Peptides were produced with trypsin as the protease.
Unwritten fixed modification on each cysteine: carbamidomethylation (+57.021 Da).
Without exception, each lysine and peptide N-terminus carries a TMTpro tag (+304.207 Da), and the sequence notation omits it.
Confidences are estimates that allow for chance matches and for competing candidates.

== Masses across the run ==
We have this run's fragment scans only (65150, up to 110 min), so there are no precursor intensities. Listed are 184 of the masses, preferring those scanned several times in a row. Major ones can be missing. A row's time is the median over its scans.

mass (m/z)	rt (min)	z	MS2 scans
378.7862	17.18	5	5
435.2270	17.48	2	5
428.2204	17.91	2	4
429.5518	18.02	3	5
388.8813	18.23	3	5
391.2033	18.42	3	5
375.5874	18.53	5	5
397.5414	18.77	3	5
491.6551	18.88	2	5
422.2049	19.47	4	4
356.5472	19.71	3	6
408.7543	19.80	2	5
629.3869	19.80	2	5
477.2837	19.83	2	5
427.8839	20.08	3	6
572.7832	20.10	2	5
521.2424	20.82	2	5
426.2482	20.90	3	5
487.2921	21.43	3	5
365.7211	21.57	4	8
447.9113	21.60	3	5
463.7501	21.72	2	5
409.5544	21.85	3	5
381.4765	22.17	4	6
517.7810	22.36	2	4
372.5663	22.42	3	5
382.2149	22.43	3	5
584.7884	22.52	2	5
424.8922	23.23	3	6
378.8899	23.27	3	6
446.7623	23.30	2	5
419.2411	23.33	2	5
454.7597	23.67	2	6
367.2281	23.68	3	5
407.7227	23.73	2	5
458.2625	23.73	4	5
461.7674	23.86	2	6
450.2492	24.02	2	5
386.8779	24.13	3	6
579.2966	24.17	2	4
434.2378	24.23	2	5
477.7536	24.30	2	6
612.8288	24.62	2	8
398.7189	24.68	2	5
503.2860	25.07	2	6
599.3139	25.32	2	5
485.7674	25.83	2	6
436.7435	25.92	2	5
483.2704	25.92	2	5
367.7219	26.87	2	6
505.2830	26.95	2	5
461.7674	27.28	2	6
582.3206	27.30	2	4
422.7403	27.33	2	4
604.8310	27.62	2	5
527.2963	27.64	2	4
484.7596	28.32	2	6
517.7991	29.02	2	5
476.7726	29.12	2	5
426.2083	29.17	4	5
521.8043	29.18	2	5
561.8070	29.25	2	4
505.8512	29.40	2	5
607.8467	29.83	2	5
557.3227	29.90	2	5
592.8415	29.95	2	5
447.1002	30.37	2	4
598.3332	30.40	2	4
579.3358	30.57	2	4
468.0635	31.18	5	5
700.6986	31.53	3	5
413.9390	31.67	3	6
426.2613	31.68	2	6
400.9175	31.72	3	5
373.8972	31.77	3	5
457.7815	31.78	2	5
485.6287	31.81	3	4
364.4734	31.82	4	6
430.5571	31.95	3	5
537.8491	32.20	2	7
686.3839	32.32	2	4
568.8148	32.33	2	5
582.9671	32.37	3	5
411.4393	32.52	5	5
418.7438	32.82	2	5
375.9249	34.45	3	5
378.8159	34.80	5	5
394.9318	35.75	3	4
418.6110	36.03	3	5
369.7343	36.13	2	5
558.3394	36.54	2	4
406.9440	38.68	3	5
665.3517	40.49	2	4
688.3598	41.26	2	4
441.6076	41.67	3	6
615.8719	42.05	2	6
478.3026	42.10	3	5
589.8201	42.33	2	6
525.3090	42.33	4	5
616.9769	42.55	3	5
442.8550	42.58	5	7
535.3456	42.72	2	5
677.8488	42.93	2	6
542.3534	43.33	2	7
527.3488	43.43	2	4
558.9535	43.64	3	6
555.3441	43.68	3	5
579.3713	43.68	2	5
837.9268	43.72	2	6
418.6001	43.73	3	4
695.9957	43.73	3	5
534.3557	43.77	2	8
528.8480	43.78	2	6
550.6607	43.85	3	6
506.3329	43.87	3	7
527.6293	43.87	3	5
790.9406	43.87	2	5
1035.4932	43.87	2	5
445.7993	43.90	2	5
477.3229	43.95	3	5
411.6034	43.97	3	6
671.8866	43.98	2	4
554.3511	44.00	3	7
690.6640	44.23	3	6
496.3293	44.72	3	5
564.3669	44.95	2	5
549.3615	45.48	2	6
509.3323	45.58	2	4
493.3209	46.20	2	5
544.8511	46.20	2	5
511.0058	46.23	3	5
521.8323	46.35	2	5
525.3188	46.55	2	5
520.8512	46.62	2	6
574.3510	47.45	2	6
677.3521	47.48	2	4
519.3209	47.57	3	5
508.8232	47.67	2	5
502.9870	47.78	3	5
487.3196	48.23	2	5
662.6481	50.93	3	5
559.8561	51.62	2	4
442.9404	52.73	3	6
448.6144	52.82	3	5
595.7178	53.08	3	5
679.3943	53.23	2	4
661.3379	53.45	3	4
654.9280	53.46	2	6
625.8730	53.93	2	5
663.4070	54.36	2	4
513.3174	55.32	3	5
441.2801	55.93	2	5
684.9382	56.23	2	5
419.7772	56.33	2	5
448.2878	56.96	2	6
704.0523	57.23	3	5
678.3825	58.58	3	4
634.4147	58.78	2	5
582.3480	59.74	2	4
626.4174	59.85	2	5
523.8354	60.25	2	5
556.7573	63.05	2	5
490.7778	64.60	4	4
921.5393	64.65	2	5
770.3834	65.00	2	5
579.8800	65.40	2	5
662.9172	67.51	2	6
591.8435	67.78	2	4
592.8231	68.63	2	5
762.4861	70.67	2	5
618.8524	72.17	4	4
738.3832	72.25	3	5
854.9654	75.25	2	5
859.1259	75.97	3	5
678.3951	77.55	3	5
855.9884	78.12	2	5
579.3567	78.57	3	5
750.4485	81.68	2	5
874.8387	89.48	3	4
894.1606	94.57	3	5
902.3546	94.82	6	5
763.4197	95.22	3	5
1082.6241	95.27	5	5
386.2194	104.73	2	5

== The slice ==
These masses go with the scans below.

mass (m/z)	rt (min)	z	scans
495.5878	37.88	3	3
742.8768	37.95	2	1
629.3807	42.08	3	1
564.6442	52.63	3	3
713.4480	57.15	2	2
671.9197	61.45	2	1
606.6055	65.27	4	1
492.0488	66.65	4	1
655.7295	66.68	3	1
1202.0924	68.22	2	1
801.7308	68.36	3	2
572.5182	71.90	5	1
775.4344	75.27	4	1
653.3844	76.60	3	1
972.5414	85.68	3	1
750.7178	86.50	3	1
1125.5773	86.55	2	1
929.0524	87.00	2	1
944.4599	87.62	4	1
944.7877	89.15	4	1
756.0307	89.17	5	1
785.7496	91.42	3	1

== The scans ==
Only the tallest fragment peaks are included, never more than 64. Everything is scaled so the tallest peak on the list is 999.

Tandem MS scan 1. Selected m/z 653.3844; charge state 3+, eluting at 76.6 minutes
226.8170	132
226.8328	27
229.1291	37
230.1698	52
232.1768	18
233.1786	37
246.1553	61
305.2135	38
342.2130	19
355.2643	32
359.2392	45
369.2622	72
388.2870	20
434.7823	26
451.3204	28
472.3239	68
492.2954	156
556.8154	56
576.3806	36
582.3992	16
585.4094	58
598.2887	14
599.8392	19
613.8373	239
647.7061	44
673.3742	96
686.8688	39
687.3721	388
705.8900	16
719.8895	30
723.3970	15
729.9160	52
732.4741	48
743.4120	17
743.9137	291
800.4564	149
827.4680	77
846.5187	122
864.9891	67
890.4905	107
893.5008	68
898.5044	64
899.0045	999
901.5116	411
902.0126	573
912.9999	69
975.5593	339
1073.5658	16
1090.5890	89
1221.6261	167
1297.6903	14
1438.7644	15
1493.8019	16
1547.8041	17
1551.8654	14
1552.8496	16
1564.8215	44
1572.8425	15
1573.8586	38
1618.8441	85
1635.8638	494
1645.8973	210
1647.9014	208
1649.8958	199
Leading candidate: KMDENFLLIAR, 99%
Ion assignments:
246.1553,y2+
359.2392,y3+
472.3239,y4+
585.4094,y5+
732.4741,y6+
846.5187,y7+
975.5593,y8+
1090.5890,y9+
1221.6261,y10+
369.2622,b1++
434.7823,b2++
492.2954,b3++
556.8154,b4++
613.8373,b5++
687.3721,b6++
743.9137,b7++
800.4564,b8++
229.1291,y2-NH3+
342.2130,y3-NH3+
1073.5658,y9-NH3+
647.7061,parent-NH3+++
305.2135,whole tag

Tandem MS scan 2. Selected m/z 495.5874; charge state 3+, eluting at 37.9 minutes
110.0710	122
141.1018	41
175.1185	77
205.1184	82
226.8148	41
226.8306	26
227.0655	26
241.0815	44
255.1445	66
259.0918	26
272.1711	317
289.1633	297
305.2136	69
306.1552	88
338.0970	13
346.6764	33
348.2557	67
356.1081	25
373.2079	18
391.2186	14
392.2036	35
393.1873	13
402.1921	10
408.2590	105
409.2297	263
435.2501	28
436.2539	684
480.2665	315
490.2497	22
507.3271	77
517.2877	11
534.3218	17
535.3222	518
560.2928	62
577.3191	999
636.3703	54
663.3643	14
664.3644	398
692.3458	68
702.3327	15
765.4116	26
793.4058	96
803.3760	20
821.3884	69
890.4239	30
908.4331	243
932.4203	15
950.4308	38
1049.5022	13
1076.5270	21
Leading candidate: MVEEDPAHPR, 99%
Ion assignments:
175.1185,y1+
272.1711,y2+
409.2297,y3+
205.1184,y3++
480.2665,y4+
577.3191,y5+
289.1633,y5++
692.3458,y6+
346.6764,y6++
821.3884,y7+
950.4308,y8+
1049.5022,y9+
436.2539,b1+
535.3222,b2+
664.3644,b3+
793.4058,b4+
908.4331,b5+
1076.5270,b7+
255.1445,y2-NH3+
391.2186,y3-H2O+
392.2036,y3-NH3+
560.2928,y5-NH3+
803.3760,y7-H2O+
402.1921,y7-H2O++
932.4203,y8-H2O+
890.4239,b5-H2O+
408.2590,a1+
507.3271,a2+
636.3703,a3+
765.4116,a4+
241.0815,internal EE-H2O
259.0918,internal EE
306.1552,internal PAH
110.0710,immonium H
305.2136,whole tag

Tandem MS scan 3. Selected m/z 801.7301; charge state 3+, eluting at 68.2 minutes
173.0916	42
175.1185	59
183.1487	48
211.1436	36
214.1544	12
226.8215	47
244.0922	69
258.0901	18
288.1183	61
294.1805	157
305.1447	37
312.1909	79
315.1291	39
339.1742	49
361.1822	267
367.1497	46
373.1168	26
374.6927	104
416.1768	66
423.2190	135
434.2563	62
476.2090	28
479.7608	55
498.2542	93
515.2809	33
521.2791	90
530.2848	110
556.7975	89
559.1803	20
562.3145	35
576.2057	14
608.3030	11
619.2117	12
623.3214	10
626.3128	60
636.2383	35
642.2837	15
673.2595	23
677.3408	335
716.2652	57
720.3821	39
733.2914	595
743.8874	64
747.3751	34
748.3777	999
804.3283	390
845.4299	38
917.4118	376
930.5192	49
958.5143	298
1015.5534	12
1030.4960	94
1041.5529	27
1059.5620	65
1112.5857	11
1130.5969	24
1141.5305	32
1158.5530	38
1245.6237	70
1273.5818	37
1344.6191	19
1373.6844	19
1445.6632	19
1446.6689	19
Leading candidate: EQDAPITADQLLAPCDGER, 99%
Ion assignments:
175.1185,y1+
361.1822,y3+
476.2090,y4+
636.2383,y5+
733.2914,y6+
367.1497,y6++
804.3283,y7+
917.4118,y8+
1030.4960,y9+
1158.5530,y10+
1273.5818,y11+
1344.6191,y12+
1445.6632,y13+
434.2563,b1+
562.3145,b2+
677.3408,b3+
748.3777,b4+
845.4299,b5+
958.5143,b6+
1059.5620,b7+
1130.5969,b8+
1245.6237,b9+
1373.6844,b10+
619.2117,y5-NH3+
716.2652,y6-NH3+
1141.5305,y10-NH3+
1041.5529,b7-H2O+
1112.5857,b8-H2O+
720.3821,a4+
930.5192,a6+
173.0916,internal TA
183.1487,internal PI-CO
211.1436,internal PI
244.0922,internal QD
258.0901,internal PC
288.1183,internal TAD
294.1805,internal PIT-H2O
312.1909,internal PIT
315.1291,internal QDA
373.1168,internal PCD
416.1768,internal TADQ
498.2542,internal PITAD
559.1803,internal PCDGE
626.3128,internal PITADQ
1446.6689,y13+ isotope

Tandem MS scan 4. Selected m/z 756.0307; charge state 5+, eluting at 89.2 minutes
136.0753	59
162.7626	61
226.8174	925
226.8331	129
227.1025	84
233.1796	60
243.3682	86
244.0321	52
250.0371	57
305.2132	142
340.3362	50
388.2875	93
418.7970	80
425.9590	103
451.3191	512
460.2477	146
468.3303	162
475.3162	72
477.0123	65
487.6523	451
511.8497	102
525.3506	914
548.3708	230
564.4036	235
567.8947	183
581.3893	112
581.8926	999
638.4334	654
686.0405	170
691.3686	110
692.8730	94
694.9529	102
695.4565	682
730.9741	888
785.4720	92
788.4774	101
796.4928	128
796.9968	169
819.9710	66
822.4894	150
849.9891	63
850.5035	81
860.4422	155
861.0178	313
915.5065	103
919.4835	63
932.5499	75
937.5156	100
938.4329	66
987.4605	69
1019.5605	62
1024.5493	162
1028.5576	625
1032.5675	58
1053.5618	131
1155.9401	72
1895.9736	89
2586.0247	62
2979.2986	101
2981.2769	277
Leading candidate: KVVNIINAMEPEMEKLSDEELK, 99%
Ion assignments:
451.3191,y1+
564.4036,y2+
822.4894,y4+
937.5156,y5+
1024.5493,y6+
785.4720,y8++
849.9891,y9++
915.5065,y10++
1028.5576,y12++
686.0405,y12+++
418.7970,b2++
468.3303,b3++
525.3506,b4++
581.8926,b5++
638.4334,b6++
695.4565,b7++
730.9741,b8++
796.4928,b9++
861.0178,b10++
1019.5605,y12-H2O++
227.1025,internal EP
919.4835,internal PEMEK
1032.5675,internal PEMEKL
305.2132,whole tag
796.9968,b9++ isotope

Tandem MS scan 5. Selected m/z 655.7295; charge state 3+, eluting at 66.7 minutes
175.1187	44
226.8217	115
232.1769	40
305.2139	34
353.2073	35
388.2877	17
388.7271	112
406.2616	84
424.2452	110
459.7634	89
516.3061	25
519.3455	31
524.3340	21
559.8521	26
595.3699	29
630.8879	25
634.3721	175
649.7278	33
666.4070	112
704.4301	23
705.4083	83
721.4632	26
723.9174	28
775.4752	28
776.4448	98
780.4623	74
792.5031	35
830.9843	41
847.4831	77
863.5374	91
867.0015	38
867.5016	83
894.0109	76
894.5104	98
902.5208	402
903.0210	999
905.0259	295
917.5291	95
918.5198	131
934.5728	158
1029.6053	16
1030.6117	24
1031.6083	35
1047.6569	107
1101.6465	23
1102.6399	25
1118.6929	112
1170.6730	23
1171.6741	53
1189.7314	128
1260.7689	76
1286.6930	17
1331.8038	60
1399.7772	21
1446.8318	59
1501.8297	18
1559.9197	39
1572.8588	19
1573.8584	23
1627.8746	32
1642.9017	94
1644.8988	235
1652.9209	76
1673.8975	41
Leading candidate: TLDAAAALAAANKR, 99%
Ion assignments:
175.1187,y1+
721.4632,y3+
792.5031,y4+
863.5374,y5+
934.5728,y6+
1047.6569,y7+
524.3340,y7++
1118.6929,y8+
559.8521,y8++
1189.7314,y9+
595.3699,y9++
1260.7689,y10+
630.8879,y10++
1331.8038,y11+
666.4070,y11++
1446.8318,y12+
723.9174,y12++
1559.9197,y13+
780.4623,y13++
406.2616,b1+
519.3455,b2+
634.3721,b3+
705.4083,b4+
776.4448,b5+
847.4831,b6+
918.5198,b7+
1031.6083,b8+
1102.6399,b9+
704.4301,y3-NH3+
775.4752,y4-NH3+
649.7278,parent-H2O+++
305.2139,whole tag

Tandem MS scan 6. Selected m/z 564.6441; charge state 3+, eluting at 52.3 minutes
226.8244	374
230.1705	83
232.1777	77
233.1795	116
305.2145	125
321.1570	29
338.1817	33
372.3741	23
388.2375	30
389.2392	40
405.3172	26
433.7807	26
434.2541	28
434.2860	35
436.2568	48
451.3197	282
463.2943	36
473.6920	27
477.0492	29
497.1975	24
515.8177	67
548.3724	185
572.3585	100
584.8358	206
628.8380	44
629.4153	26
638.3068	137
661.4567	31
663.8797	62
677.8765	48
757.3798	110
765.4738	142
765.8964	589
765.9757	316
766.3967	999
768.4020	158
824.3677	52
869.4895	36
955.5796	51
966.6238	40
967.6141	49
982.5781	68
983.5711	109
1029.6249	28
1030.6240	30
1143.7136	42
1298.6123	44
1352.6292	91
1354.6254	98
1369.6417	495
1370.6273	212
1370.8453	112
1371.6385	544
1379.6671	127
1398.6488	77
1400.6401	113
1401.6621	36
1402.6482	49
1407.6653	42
Leading candidate: MKGENWYR, 90%
Ion assignments:
338.1817,y2+
638.3068,y4+
824.3677,y6+
628.8380,y7++
436.2568,b1+
463.2943,b3++
584.8358,b5++
677.8765,b6++
321.1570,y2-NH3+
305.2145,whole tag

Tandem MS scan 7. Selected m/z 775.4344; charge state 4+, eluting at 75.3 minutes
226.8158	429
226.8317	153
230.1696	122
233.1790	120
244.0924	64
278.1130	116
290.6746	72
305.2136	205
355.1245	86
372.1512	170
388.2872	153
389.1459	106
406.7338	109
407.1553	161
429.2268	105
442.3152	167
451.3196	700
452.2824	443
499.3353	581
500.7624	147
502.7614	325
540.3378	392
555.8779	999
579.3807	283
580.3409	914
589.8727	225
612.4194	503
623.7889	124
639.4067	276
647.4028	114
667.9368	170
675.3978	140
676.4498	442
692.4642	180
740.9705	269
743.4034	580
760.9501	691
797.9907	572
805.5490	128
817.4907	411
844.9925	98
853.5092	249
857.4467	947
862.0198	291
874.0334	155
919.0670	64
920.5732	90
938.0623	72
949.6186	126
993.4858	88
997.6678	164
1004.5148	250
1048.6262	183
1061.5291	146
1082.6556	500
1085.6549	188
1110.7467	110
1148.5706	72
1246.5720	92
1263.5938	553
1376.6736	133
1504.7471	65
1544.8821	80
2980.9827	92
Leading candidate: FQYNFGSDIQNEQIINKK, 99%
Ion assignments:
451.3196,y1+
442.3152,y2++
997.6678,y3+
499.3353,y3++
1110.7467,y4+
555.8779,y4++
612.4194,y5++
676.4498,y6++
740.9705,y7++
797.9907,y8++
862.0198,y9++
452.2824,b1+
580.3409,b2+
743.4034,b3+
857.4467,b4+
1004.5148,b5+
1061.5291,b6+
1148.5706,b7+
1263.5938,b8+
1376.6736,b9+
1504.7471,b10+
667.9368,y6-NH3++
853.5092,y9-NH3++
1246.5720,b8-NH3+
244.0924,internal NE
278.1130,internal YN
372.1512,internal QNE
407.1553,internal FGSD
305.2136,whole tag

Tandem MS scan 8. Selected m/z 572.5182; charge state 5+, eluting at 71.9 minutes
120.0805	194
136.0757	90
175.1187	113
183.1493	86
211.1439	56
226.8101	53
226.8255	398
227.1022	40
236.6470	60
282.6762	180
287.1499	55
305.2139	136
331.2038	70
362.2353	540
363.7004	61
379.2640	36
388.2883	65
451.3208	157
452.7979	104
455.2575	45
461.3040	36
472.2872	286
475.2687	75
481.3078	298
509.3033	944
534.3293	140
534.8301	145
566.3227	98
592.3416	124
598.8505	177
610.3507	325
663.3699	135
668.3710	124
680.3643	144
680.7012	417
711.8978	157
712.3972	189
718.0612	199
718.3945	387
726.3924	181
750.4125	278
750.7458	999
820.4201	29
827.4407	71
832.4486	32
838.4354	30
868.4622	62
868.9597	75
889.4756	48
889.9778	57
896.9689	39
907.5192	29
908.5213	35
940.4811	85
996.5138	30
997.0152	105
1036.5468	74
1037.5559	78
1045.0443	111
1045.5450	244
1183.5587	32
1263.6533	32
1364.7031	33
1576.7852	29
Leading candidate: GFTPLFRPDTPEEYKPTVR, 99%
Ion assignments:
175.1187,y1+
472.2872,y4+
236.6470,y4++
452.7979,y5++
534.3293,y6++
598.8505,y7++
663.3699,y8++
711.8978,y9++
868.4622,y12++
680.3643,y14+++
718.0612,y15+++
750.4125,y16+++
362.2353,b1+
509.3033,b2+
610.3507,b3+
668.3710,b9++
455.2575,y4-NH3+
592.3416,b3-H2O+
481.3078,a2+
183.1493,internal PL-CO
211.1439,internal PL
227.1022,internal PE
726.3924,internal PLFRPD
120.0805,immonium F
136.0757,immonium Y
305.2139,whole tag
534.8301,y6++ isotope
712.3972,y9++ isotope
718.3945,y15+++ isotope
868.9597,y12++ isotope

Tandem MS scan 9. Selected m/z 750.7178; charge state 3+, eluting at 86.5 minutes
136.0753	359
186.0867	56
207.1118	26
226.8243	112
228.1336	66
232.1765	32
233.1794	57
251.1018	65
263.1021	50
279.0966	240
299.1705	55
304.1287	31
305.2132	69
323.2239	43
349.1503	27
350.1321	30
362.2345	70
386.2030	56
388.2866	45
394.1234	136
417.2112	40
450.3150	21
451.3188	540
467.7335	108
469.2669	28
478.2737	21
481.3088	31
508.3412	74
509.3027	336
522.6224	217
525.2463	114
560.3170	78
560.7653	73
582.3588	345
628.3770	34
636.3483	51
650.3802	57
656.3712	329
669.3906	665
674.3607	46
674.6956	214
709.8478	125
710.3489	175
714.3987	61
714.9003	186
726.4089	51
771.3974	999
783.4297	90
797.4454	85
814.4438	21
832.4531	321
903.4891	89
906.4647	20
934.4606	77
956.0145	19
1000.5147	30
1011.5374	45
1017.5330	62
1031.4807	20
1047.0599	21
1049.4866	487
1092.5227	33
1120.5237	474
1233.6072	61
Leading candidate: GFFDYDALNAYSMK, 99%
Ion assignments:
451.3188,y1+
582.3588,y2+
669.3906,y3+
832.4531,y4+
903.4891,y5+
1017.5330,y6+
362.2345,b1+
509.3027,b2+
656.3712,b3+
771.3974,b4+
934.4606,b5+
1049.4866,b6+
1120.5237,b7+
1233.6072,b8+
814.4438,y4-H2O+
1000.5147,y6-NH3+
1031.4807,b6-H2O+
481.3088,a2+
628.3770,a3+
906.4647,a5+
1092.5227,a7+
186.0867,internal NA
228.1336,internal LN
251.1018,internal YS
263.1021,internal FD
279.0966,internal DY
299.1705,internal ALN
349.1503,internal NAY
350.1321,internal YDA
394.1234,internal DYD
136.0753,immonium Y
305.2132,whole tag

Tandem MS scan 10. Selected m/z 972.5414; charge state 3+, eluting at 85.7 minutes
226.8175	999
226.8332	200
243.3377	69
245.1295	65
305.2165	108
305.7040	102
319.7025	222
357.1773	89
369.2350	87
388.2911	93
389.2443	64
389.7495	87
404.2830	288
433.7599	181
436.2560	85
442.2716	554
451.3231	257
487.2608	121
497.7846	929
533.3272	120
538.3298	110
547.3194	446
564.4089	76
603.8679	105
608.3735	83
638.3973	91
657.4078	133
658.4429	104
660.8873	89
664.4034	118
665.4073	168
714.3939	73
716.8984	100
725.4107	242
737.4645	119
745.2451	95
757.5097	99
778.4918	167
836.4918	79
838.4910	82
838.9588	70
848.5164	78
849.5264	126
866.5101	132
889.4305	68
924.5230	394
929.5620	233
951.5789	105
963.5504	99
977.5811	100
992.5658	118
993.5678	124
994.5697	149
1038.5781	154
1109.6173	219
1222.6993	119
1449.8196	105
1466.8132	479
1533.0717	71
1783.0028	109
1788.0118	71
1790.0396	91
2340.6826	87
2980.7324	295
Leading candidate: HPVVEQVLNEPFIANPLNLSPQR, 99%
Ion assignments:
487.2608,y4+
714.3939,y6+
924.5230,y8+
1038.5781,y9+
1109.6173,y10+
1222.6993,y11+
1466.8132,y13+
442.2716,b1+
638.3973,b3+
319.7025,b3++
737.4645,b4+
369.2350,b4++
866.5101,b5+
433.7599,b5++
994.5697,b6+
497.7846,b6++
547.3194,b7++
603.8679,b8++
660.8873,b9++
1449.8196,b10+
725.4107,b10++
848.5164,b5-H2O+
716.8984,b10-NH3++
838.9588,b12-NH3++
245.1295,internal PF
357.1773,internal VEQ
305.2165,whole tag

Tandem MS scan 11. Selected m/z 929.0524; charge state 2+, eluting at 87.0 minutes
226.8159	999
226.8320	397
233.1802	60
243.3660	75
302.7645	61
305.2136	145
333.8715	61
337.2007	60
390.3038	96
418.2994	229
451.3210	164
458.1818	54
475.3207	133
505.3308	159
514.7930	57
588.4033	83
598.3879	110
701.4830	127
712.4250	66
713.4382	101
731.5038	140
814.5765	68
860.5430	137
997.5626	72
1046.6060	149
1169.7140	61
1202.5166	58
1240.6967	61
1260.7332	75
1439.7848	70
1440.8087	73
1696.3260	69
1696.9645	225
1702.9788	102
Leading candidate: LSLLEADVNFK, 99%
Ion assignments:
451.3210,y1+
598.3879,y2+
712.4250,y3+
997.5626,y6+
418.2994,b1+
505.3308,b2+
731.5038,b4+
860.5430,b5+
1046.6060,b7+
390.3038,a1+
305.2136,whole tag

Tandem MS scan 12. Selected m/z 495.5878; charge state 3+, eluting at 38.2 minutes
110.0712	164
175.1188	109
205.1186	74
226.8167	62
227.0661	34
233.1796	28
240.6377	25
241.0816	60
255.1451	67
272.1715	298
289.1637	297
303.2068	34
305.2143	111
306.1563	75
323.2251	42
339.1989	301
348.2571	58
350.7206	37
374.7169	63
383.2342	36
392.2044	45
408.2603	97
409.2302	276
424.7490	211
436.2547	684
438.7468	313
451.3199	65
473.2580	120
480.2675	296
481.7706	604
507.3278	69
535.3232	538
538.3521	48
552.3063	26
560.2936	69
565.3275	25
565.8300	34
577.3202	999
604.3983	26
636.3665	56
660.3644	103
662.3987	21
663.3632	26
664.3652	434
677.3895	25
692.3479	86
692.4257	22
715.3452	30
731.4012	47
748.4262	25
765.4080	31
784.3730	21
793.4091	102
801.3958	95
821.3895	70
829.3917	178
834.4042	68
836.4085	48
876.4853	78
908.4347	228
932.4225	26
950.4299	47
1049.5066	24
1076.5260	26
Same precursor as scan 2 and at about the same time. The peaks in common include scan 2's y3++, y4+, y5+, y5++, y6+, y7+, y8+ and y9+.
Leading candidate: MVEEDPAHPR, 99%
Ion assignments:
175.1188,y1+
272.1715,y2+
409.2302,y3+
205.1186,y3++
480.2675,y4+
240.6377,y4++
577.3202,y5+
289.1637,y5++
692.3479,y6+
821.3895,y7+
950.4299,y8+
1049.5066,y9+
436.2547,b1+
535.3232,b2+
664.3652,b3+
793.4091,b4+
908.4347,b5+
1076.5260,b7+
255.1451,y2-NH3+
392.2044,y3-NH3+
560.2936,y5-NH3+
932.4225,y8-H2O+
408.2603,a1+
507.3278,a2+
636.3665,a3+
765.4080,a4+
306.1563,internal PAH
110.0712,immonium H
305.2143,whole tag

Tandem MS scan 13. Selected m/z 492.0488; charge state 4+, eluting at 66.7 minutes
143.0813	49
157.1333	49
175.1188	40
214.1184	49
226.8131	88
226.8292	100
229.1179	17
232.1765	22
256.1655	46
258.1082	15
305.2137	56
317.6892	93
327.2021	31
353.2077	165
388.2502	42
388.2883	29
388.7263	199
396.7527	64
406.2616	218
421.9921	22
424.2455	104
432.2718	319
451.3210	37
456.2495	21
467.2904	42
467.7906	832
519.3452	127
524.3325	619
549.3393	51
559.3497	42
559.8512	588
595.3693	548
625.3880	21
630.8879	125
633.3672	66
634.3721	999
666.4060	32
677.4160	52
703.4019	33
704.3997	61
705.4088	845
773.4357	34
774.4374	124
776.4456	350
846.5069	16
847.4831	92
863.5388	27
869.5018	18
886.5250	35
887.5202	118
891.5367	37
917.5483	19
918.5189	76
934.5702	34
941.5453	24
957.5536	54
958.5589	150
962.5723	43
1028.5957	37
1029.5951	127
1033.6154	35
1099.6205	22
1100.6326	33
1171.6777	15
The same neutral mass as scan 5, at another charge and at about the same time. The peaks in common include scan 5's y1+, y5+, y6+, y7++, y8++, y9++, y10++ and y11++.
Leading candidate: TLDAAAALAAANKR, 99%
Ion assignments:
175.1188,y1+
396.7527,y4++
863.5388,y5+
432.2718,y5++
934.5702,y6+
467.7906,y6++
524.3325,y7++
559.8512,y8++
595.3693,y9++
630.8879,y10++
666.4060,y11++
406.2616,b1+
519.3452,b2+
634.3721,b3+
705.4088,b4+
776.4456,b5+
847.4831,b6+
918.5189,b7+
846.5069,y5-NH3+
917.5483,y6-NH3+
887.5202,b13-NH3++
677.4160,a4+
143.0813,internal AA
214.1184,internal AAA
229.1179,internal LD
256.1655,internal AAL
258.1082,internal DAA
327.2021,internal AAAL
305.2137,whole tag

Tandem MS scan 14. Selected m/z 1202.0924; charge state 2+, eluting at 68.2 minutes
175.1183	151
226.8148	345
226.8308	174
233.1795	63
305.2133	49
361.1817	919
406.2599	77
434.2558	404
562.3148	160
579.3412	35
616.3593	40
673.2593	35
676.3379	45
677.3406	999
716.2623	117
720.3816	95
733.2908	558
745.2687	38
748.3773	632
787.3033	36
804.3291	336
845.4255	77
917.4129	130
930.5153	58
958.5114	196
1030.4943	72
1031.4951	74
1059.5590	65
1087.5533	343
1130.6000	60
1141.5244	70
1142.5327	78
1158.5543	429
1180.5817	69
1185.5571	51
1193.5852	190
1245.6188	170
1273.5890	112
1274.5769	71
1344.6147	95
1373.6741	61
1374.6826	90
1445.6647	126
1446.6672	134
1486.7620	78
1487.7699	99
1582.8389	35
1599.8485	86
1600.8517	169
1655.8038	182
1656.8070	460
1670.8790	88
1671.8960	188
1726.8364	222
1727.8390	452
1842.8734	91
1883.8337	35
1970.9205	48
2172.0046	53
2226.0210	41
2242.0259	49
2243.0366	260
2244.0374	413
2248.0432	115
Same neutral mass as scan 3, at another charge and at about the same time. Recurring here: scan 3's y6+, y7+, y8+, y9+, y10+, y11+, y12+ and y13+.
Leading candidate: EQDAPITADQLLAPCDGER, 99%
Ion assignments:
175.1183,y1+
361.1817,y3+
733.2908,y6+
804.3291,y7+
917.4129,y8+
1030.4943,y9+
1158.5543,y10+
1273.5890,y11+
1344.6147,y12+
1445.6647,y13+
1655.8038,y15+
1726.8364,y16+
434.2558,b1+
562.3148,b2+
677.3406,b3+
748.3773,b4+
845.4255,b5+
958.5114,b6+
1059.5590,b7+
1130.6000,b8+
1245.6188,b9+
1373.6741,b10+
1486.7620,b11+
1599.8485,b12+
1670.8790,b13+
716.2623,y6-NH3+
787.3033,y7-NH3+
1141.5244,y10-NH3+
406.2599,a1+
720.3816,a4+
930.5153,a6+
1193.5852,parent-NH3++
305.2133,whole tag
1031.4951,y9+ isotope
1142.5327,y10-NH3+ isotope
1374.6826,b10+ isotope
1446.6672,y13+ isotope
1487.7699,b11+ isotope
1727.8390,y16+ isotope

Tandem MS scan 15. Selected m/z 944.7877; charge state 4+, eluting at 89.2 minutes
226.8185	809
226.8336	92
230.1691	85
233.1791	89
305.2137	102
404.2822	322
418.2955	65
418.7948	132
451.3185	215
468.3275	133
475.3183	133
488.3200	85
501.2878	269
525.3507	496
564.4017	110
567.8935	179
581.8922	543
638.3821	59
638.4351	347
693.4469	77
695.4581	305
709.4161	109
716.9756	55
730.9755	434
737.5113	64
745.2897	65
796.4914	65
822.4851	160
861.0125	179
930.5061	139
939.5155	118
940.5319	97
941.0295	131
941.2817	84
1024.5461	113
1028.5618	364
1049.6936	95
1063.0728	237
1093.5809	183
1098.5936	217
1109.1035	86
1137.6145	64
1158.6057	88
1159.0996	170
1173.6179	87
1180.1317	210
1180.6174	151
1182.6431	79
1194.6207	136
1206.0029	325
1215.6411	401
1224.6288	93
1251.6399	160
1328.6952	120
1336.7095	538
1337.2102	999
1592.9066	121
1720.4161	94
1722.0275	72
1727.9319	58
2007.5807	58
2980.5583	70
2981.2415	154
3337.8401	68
The same neutral mass as scan 4, in a different charge state and at about the same time. Shared peaks include scan 4's b8++, b9++, b10++, y1+, y2+, y4+, y6+ and y12++.
Leading candidate: KVVNIINAMEPEMEKLSDEELK, 99%
Ion assignments:
451.3185,y1+
564.4017,y2+
693.4469,y3+
822.4851,y4+
1024.5461,y6+
1137.6145,y7+
1028.5618,y12++
1158.6057,y14++
737.5113,b1+
418.7948,b2++
468.3275,b3++
1049.6936,b4+
525.3507,b4++
581.8922,b5++
638.4351,b6++
695.4581,b7++
730.9755,b8++
796.4914,b9++
861.0125,b10++
940.5319,parent-NH3++++
305.2137,whole tag
1159.0996,y14++ isotope
Apparently also in the isolation window: VAYAGGGWGTPVLLADRVEELSLR (3+, m/z 945.19): b2+ 475.3183, y4+ 488.3200, b3+ 638.3821, b4+ 709.4161, b10+ 1224.6288

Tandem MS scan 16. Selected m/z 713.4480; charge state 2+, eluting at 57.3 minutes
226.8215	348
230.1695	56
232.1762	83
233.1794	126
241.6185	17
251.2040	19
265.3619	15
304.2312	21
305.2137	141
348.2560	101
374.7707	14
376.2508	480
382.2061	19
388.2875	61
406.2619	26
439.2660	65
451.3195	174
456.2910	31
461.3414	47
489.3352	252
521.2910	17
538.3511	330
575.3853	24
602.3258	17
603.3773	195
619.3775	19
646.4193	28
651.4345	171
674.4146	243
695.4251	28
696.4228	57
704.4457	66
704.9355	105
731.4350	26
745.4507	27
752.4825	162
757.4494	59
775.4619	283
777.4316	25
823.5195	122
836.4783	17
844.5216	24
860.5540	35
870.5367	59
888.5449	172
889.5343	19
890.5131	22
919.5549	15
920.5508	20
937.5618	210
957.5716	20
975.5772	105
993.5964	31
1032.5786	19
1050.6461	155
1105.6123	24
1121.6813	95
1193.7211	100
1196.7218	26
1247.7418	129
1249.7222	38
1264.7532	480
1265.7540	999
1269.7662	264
Leading candidate: AINATLSK, 99%
Ion assignments:
451.3195,y1+
538.3511,y2+
651.4345,y3+
752.4825,y4+
823.5195,y5+
937.5618,y6+
1050.6461,y7+
376.2508,b1+
489.3352,b2+
603.3773,b3+
674.4146,b4+
775.4619,b5+
888.5449,b6+
975.5772,b7+
919.5549,y6-H2O+
757.4494,b5-H2O+
870.5367,b6-H2O+
957.5716,b7-H2O+
348.2560,a1+
461.3414,a2+
575.3853,a3+
646.4193,a4+
860.5540,a6+
704.4457,parent-H2O++
704.9355,parent-NH3++
305.2137,whole tag

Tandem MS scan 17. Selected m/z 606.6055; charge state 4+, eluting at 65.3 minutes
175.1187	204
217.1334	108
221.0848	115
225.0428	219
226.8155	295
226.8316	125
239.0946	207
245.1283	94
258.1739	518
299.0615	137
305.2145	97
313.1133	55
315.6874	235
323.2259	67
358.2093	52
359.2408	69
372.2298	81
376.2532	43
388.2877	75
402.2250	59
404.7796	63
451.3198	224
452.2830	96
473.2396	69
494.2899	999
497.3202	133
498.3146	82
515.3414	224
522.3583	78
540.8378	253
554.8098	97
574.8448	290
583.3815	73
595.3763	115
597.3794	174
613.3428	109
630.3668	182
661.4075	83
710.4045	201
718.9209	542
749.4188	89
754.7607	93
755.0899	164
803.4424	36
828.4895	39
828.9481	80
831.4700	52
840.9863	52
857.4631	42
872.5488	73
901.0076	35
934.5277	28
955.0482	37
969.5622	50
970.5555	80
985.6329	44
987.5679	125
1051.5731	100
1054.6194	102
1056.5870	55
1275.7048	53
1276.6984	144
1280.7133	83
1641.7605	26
Leading candidate: AKGQSLQDPFLN[+0.9840]ALRR, 99%
Ion assignments:
175.1187,y1+
515.3414,y4+
258.1739,y4++
630.3668,y5+
315.6874,y5++
372.2298,y6++
987.5679,y8+
494.2899,y8++
376.2532,b1+
404.7796,b2++
497.3202,b4++
540.8378,b5++
597.3794,b6++
661.4075,b7++
718.9209,b8++
840.9863,b10++
498.3146,y4-NH3+
613.3428,y5-NH3+
970.5555,y8-NH3+
710.4045,b8-NH3++
217.1334,internal PF-CO
245.1283,internal PF
358.2093,internal PFL
473.2396,internal DPFL
305.2145,whole tag

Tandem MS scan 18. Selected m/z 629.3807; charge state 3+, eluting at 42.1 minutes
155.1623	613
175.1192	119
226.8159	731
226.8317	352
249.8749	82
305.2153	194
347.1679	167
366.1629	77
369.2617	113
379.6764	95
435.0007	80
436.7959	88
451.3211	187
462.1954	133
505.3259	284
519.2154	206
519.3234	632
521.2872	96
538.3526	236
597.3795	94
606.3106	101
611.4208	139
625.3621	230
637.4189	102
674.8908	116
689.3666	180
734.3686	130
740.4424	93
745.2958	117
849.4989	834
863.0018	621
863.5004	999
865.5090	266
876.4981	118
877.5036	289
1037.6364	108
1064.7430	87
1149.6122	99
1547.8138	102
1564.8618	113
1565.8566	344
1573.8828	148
Leading candidate: KYHPDVSK, 98%
Ion assignments:
451.3211,y1+
538.3526,y2+
637.4189,y3+
849.4989,y5+
1149.6122,y7+
369.2617,b1++
1037.6364,b3+
519.3234,b3++
625.3621,b5++
674.8908,b6++
305.2153,whole tag

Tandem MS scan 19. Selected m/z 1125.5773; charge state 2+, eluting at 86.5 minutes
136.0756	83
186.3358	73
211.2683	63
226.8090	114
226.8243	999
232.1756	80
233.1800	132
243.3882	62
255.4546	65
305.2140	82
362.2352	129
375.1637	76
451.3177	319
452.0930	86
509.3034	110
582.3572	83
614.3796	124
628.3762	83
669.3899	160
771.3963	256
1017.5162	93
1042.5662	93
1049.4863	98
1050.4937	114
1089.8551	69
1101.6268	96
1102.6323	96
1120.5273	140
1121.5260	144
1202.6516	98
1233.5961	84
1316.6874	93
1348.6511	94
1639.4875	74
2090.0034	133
The same neutral mass as scan 9, in a different charge state and at about the same time. Recurring here: that scan's b2+, b4+, b6+, b7+, b8+, y1+, y2+ and y3+.
Leading candidate: GFFDYDALNAYSMK, 99%
Ion assignments:
451.3177,y1+
582.3572,y2+
669.3899,y3+
1316.6874,y9+
362.2352,b1+
509.3034,b2+
771.3963,b4+
1049.4863,b6+
1120.5273,b7+
1233.5961,b8+
628.3762,a3+
136.0756,immonium Y
305.2140,whole tag
1050.4937,b6+ isotope
1121.5260,b7+ isotope

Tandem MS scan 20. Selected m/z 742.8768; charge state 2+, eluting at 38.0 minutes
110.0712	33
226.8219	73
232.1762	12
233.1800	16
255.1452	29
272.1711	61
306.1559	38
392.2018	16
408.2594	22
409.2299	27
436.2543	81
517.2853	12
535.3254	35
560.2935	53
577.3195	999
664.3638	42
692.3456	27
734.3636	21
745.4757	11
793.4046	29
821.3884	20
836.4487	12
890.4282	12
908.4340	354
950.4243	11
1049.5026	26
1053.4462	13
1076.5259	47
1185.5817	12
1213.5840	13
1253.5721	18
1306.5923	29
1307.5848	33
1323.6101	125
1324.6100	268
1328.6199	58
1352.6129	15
The same neutral mass as scan 2, at another charge and at about the same time. Shared peaks include scan 2's b7+, y2+, y3+, y5+, y6+, y7+, y8+ and y9+.
Leading candidate: MVEEDPAHPR, 99%
Ion assignments:
272.1711,y2+
409.2299,y3+
577.3195,y5+
692.3456,y6+
821.3884,y7+
950.4243,y8+
1049.5026,y9+
436.2543,b1+
535.3254,b2+
664.3638,b3+
793.4046,b4+
908.4340,b5+
1076.5259,b7+
1213.5840,b8+
255.1452,y2-NH3+
392.2018,y3-NH3+
560.2935,y5-NH3+
890.4282,b5-H2O+
408.2594,a1+
1185.5817,a8+
734.3636,parent-NH3++
306.1559,internal PAH
110.0712,immonium H

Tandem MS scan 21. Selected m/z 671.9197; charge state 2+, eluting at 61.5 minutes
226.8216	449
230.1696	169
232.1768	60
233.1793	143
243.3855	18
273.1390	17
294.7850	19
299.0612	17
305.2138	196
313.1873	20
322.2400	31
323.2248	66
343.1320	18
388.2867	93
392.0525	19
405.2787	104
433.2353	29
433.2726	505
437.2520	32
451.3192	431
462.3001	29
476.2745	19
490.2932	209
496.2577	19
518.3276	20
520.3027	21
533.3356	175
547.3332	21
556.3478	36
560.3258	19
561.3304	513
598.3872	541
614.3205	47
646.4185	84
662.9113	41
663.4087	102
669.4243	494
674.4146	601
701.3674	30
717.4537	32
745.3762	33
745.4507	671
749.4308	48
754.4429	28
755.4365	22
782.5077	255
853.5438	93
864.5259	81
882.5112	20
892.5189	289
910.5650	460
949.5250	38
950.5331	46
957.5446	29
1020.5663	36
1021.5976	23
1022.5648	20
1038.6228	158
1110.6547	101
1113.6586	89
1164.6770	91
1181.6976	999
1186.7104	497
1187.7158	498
Leading candidate: QGALAFK, 99%
Ion assignments:
451.3192,y1+
598.3872,y2+
669.4243,y3+
782.5077,y4+
853.5438,y5+
910.5650,y6+
433.2726,b1+
490.2932,b2+
561.3304,b3+
674.4146,b4+
745.4507,b5+
892.5189,b6+
405.2787,a1+
462.3001,a2+
533.3356,a3+
646.4185,a4+
717.4537,a5+
864.5259,a6+
662.9113,parent-H2O++
663.4087,parent-NH3++
313.1873,internal GALA
305.2138,whole tag

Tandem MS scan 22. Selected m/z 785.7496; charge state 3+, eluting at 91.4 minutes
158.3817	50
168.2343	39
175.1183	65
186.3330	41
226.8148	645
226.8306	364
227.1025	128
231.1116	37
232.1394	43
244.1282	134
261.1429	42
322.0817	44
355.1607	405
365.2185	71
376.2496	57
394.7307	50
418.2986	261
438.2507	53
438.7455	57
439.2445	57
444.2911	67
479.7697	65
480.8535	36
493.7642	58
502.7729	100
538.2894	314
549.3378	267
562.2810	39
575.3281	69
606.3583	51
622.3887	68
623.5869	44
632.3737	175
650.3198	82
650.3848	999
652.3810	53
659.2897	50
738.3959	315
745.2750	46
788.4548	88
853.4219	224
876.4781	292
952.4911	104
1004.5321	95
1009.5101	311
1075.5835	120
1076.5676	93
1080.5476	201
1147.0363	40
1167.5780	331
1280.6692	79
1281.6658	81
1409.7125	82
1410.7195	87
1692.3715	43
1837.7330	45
Leading candidate: IMTPEQALSAGVDYMVIGR, 99%
Ion assignments:
175.1183,y1+
232.1394,y2+
444.2911,y4+
575.3281,y5+
738.3959,y6+
853.4219,y7+
952.4911,y8+
1009.5101,y9+
1080.5476,y10+
1167.5780,y11+
1280.6692,y12+
418.2986,b1+
549.3378,b2+
650.3848,b3+
876.4781,b5+
1004.5321,b6+
1075.5835,b7+
632.3737,b3-H2O+
622.3887,a3+
227.1025,internal PE
355.1607,internal PEQ
1281.6658,y12+ isotope

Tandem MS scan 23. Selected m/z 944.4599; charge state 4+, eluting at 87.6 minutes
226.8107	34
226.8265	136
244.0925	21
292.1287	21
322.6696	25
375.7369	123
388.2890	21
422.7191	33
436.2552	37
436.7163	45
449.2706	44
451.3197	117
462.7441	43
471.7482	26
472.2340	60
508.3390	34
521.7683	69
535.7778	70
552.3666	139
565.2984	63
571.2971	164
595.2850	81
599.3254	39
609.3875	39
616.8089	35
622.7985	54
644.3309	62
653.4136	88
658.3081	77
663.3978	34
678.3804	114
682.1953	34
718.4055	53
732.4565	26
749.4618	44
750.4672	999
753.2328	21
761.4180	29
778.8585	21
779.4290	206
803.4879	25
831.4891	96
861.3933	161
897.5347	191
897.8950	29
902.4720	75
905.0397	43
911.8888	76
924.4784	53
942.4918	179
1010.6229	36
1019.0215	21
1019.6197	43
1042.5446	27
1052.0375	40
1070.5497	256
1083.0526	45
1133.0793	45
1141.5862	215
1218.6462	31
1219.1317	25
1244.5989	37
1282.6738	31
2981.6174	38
Leading candidate: DSHPMAVM[+15.9949]CGITGALAAFYHDSLDVNNPRHR isolated at M+2, 55%; or something unlisted, 45%
Ion assignments:
644.3309,b3+
322.6696,b3++
436.7163,b5++
472.2340,b6++
521.7683,b7++
595.2850,b8++

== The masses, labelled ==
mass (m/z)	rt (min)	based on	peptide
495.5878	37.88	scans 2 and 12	MVEEDPAHPR
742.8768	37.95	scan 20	MVEEDPAHPR
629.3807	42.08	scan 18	KYHPDVSK
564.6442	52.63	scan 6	MKGENWYR
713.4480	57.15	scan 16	AINATLSK
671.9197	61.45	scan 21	QGALAFK
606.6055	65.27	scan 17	AKGQSLQDPFLN[+0.9840]ALRR
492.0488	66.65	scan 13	TLDAAAALAAANKR
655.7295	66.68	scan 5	TLDAAAALAAANKR
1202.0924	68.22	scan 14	EQDAPITADQLLAPCDGER
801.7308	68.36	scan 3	EQDAPITADQLLAPCDGER
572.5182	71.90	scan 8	GFTPLFRPDTPEEYKPTVR
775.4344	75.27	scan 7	FQYNFGSDIQNEQIINKK
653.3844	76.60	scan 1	KMDENFLLIAR
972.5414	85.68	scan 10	HPVVEQVLNEPFIANPLNLSPQR
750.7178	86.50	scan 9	GFFDYDALNAYSMK
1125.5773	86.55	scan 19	GFFDYDALNAYSMK
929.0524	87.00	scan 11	LSLLEADVNFK
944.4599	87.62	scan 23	DSHPMAVM[+15.9949]CGITGALAAFYHDSLDVNNPRHR isolated at M+2 (uncertain)
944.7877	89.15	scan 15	KVVNIINAMEPEMEKLSDEELK
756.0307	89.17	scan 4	KVVNIINAMEPEMEKLSDEELK
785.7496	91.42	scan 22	IMTPEQALSAGVDYMVIGR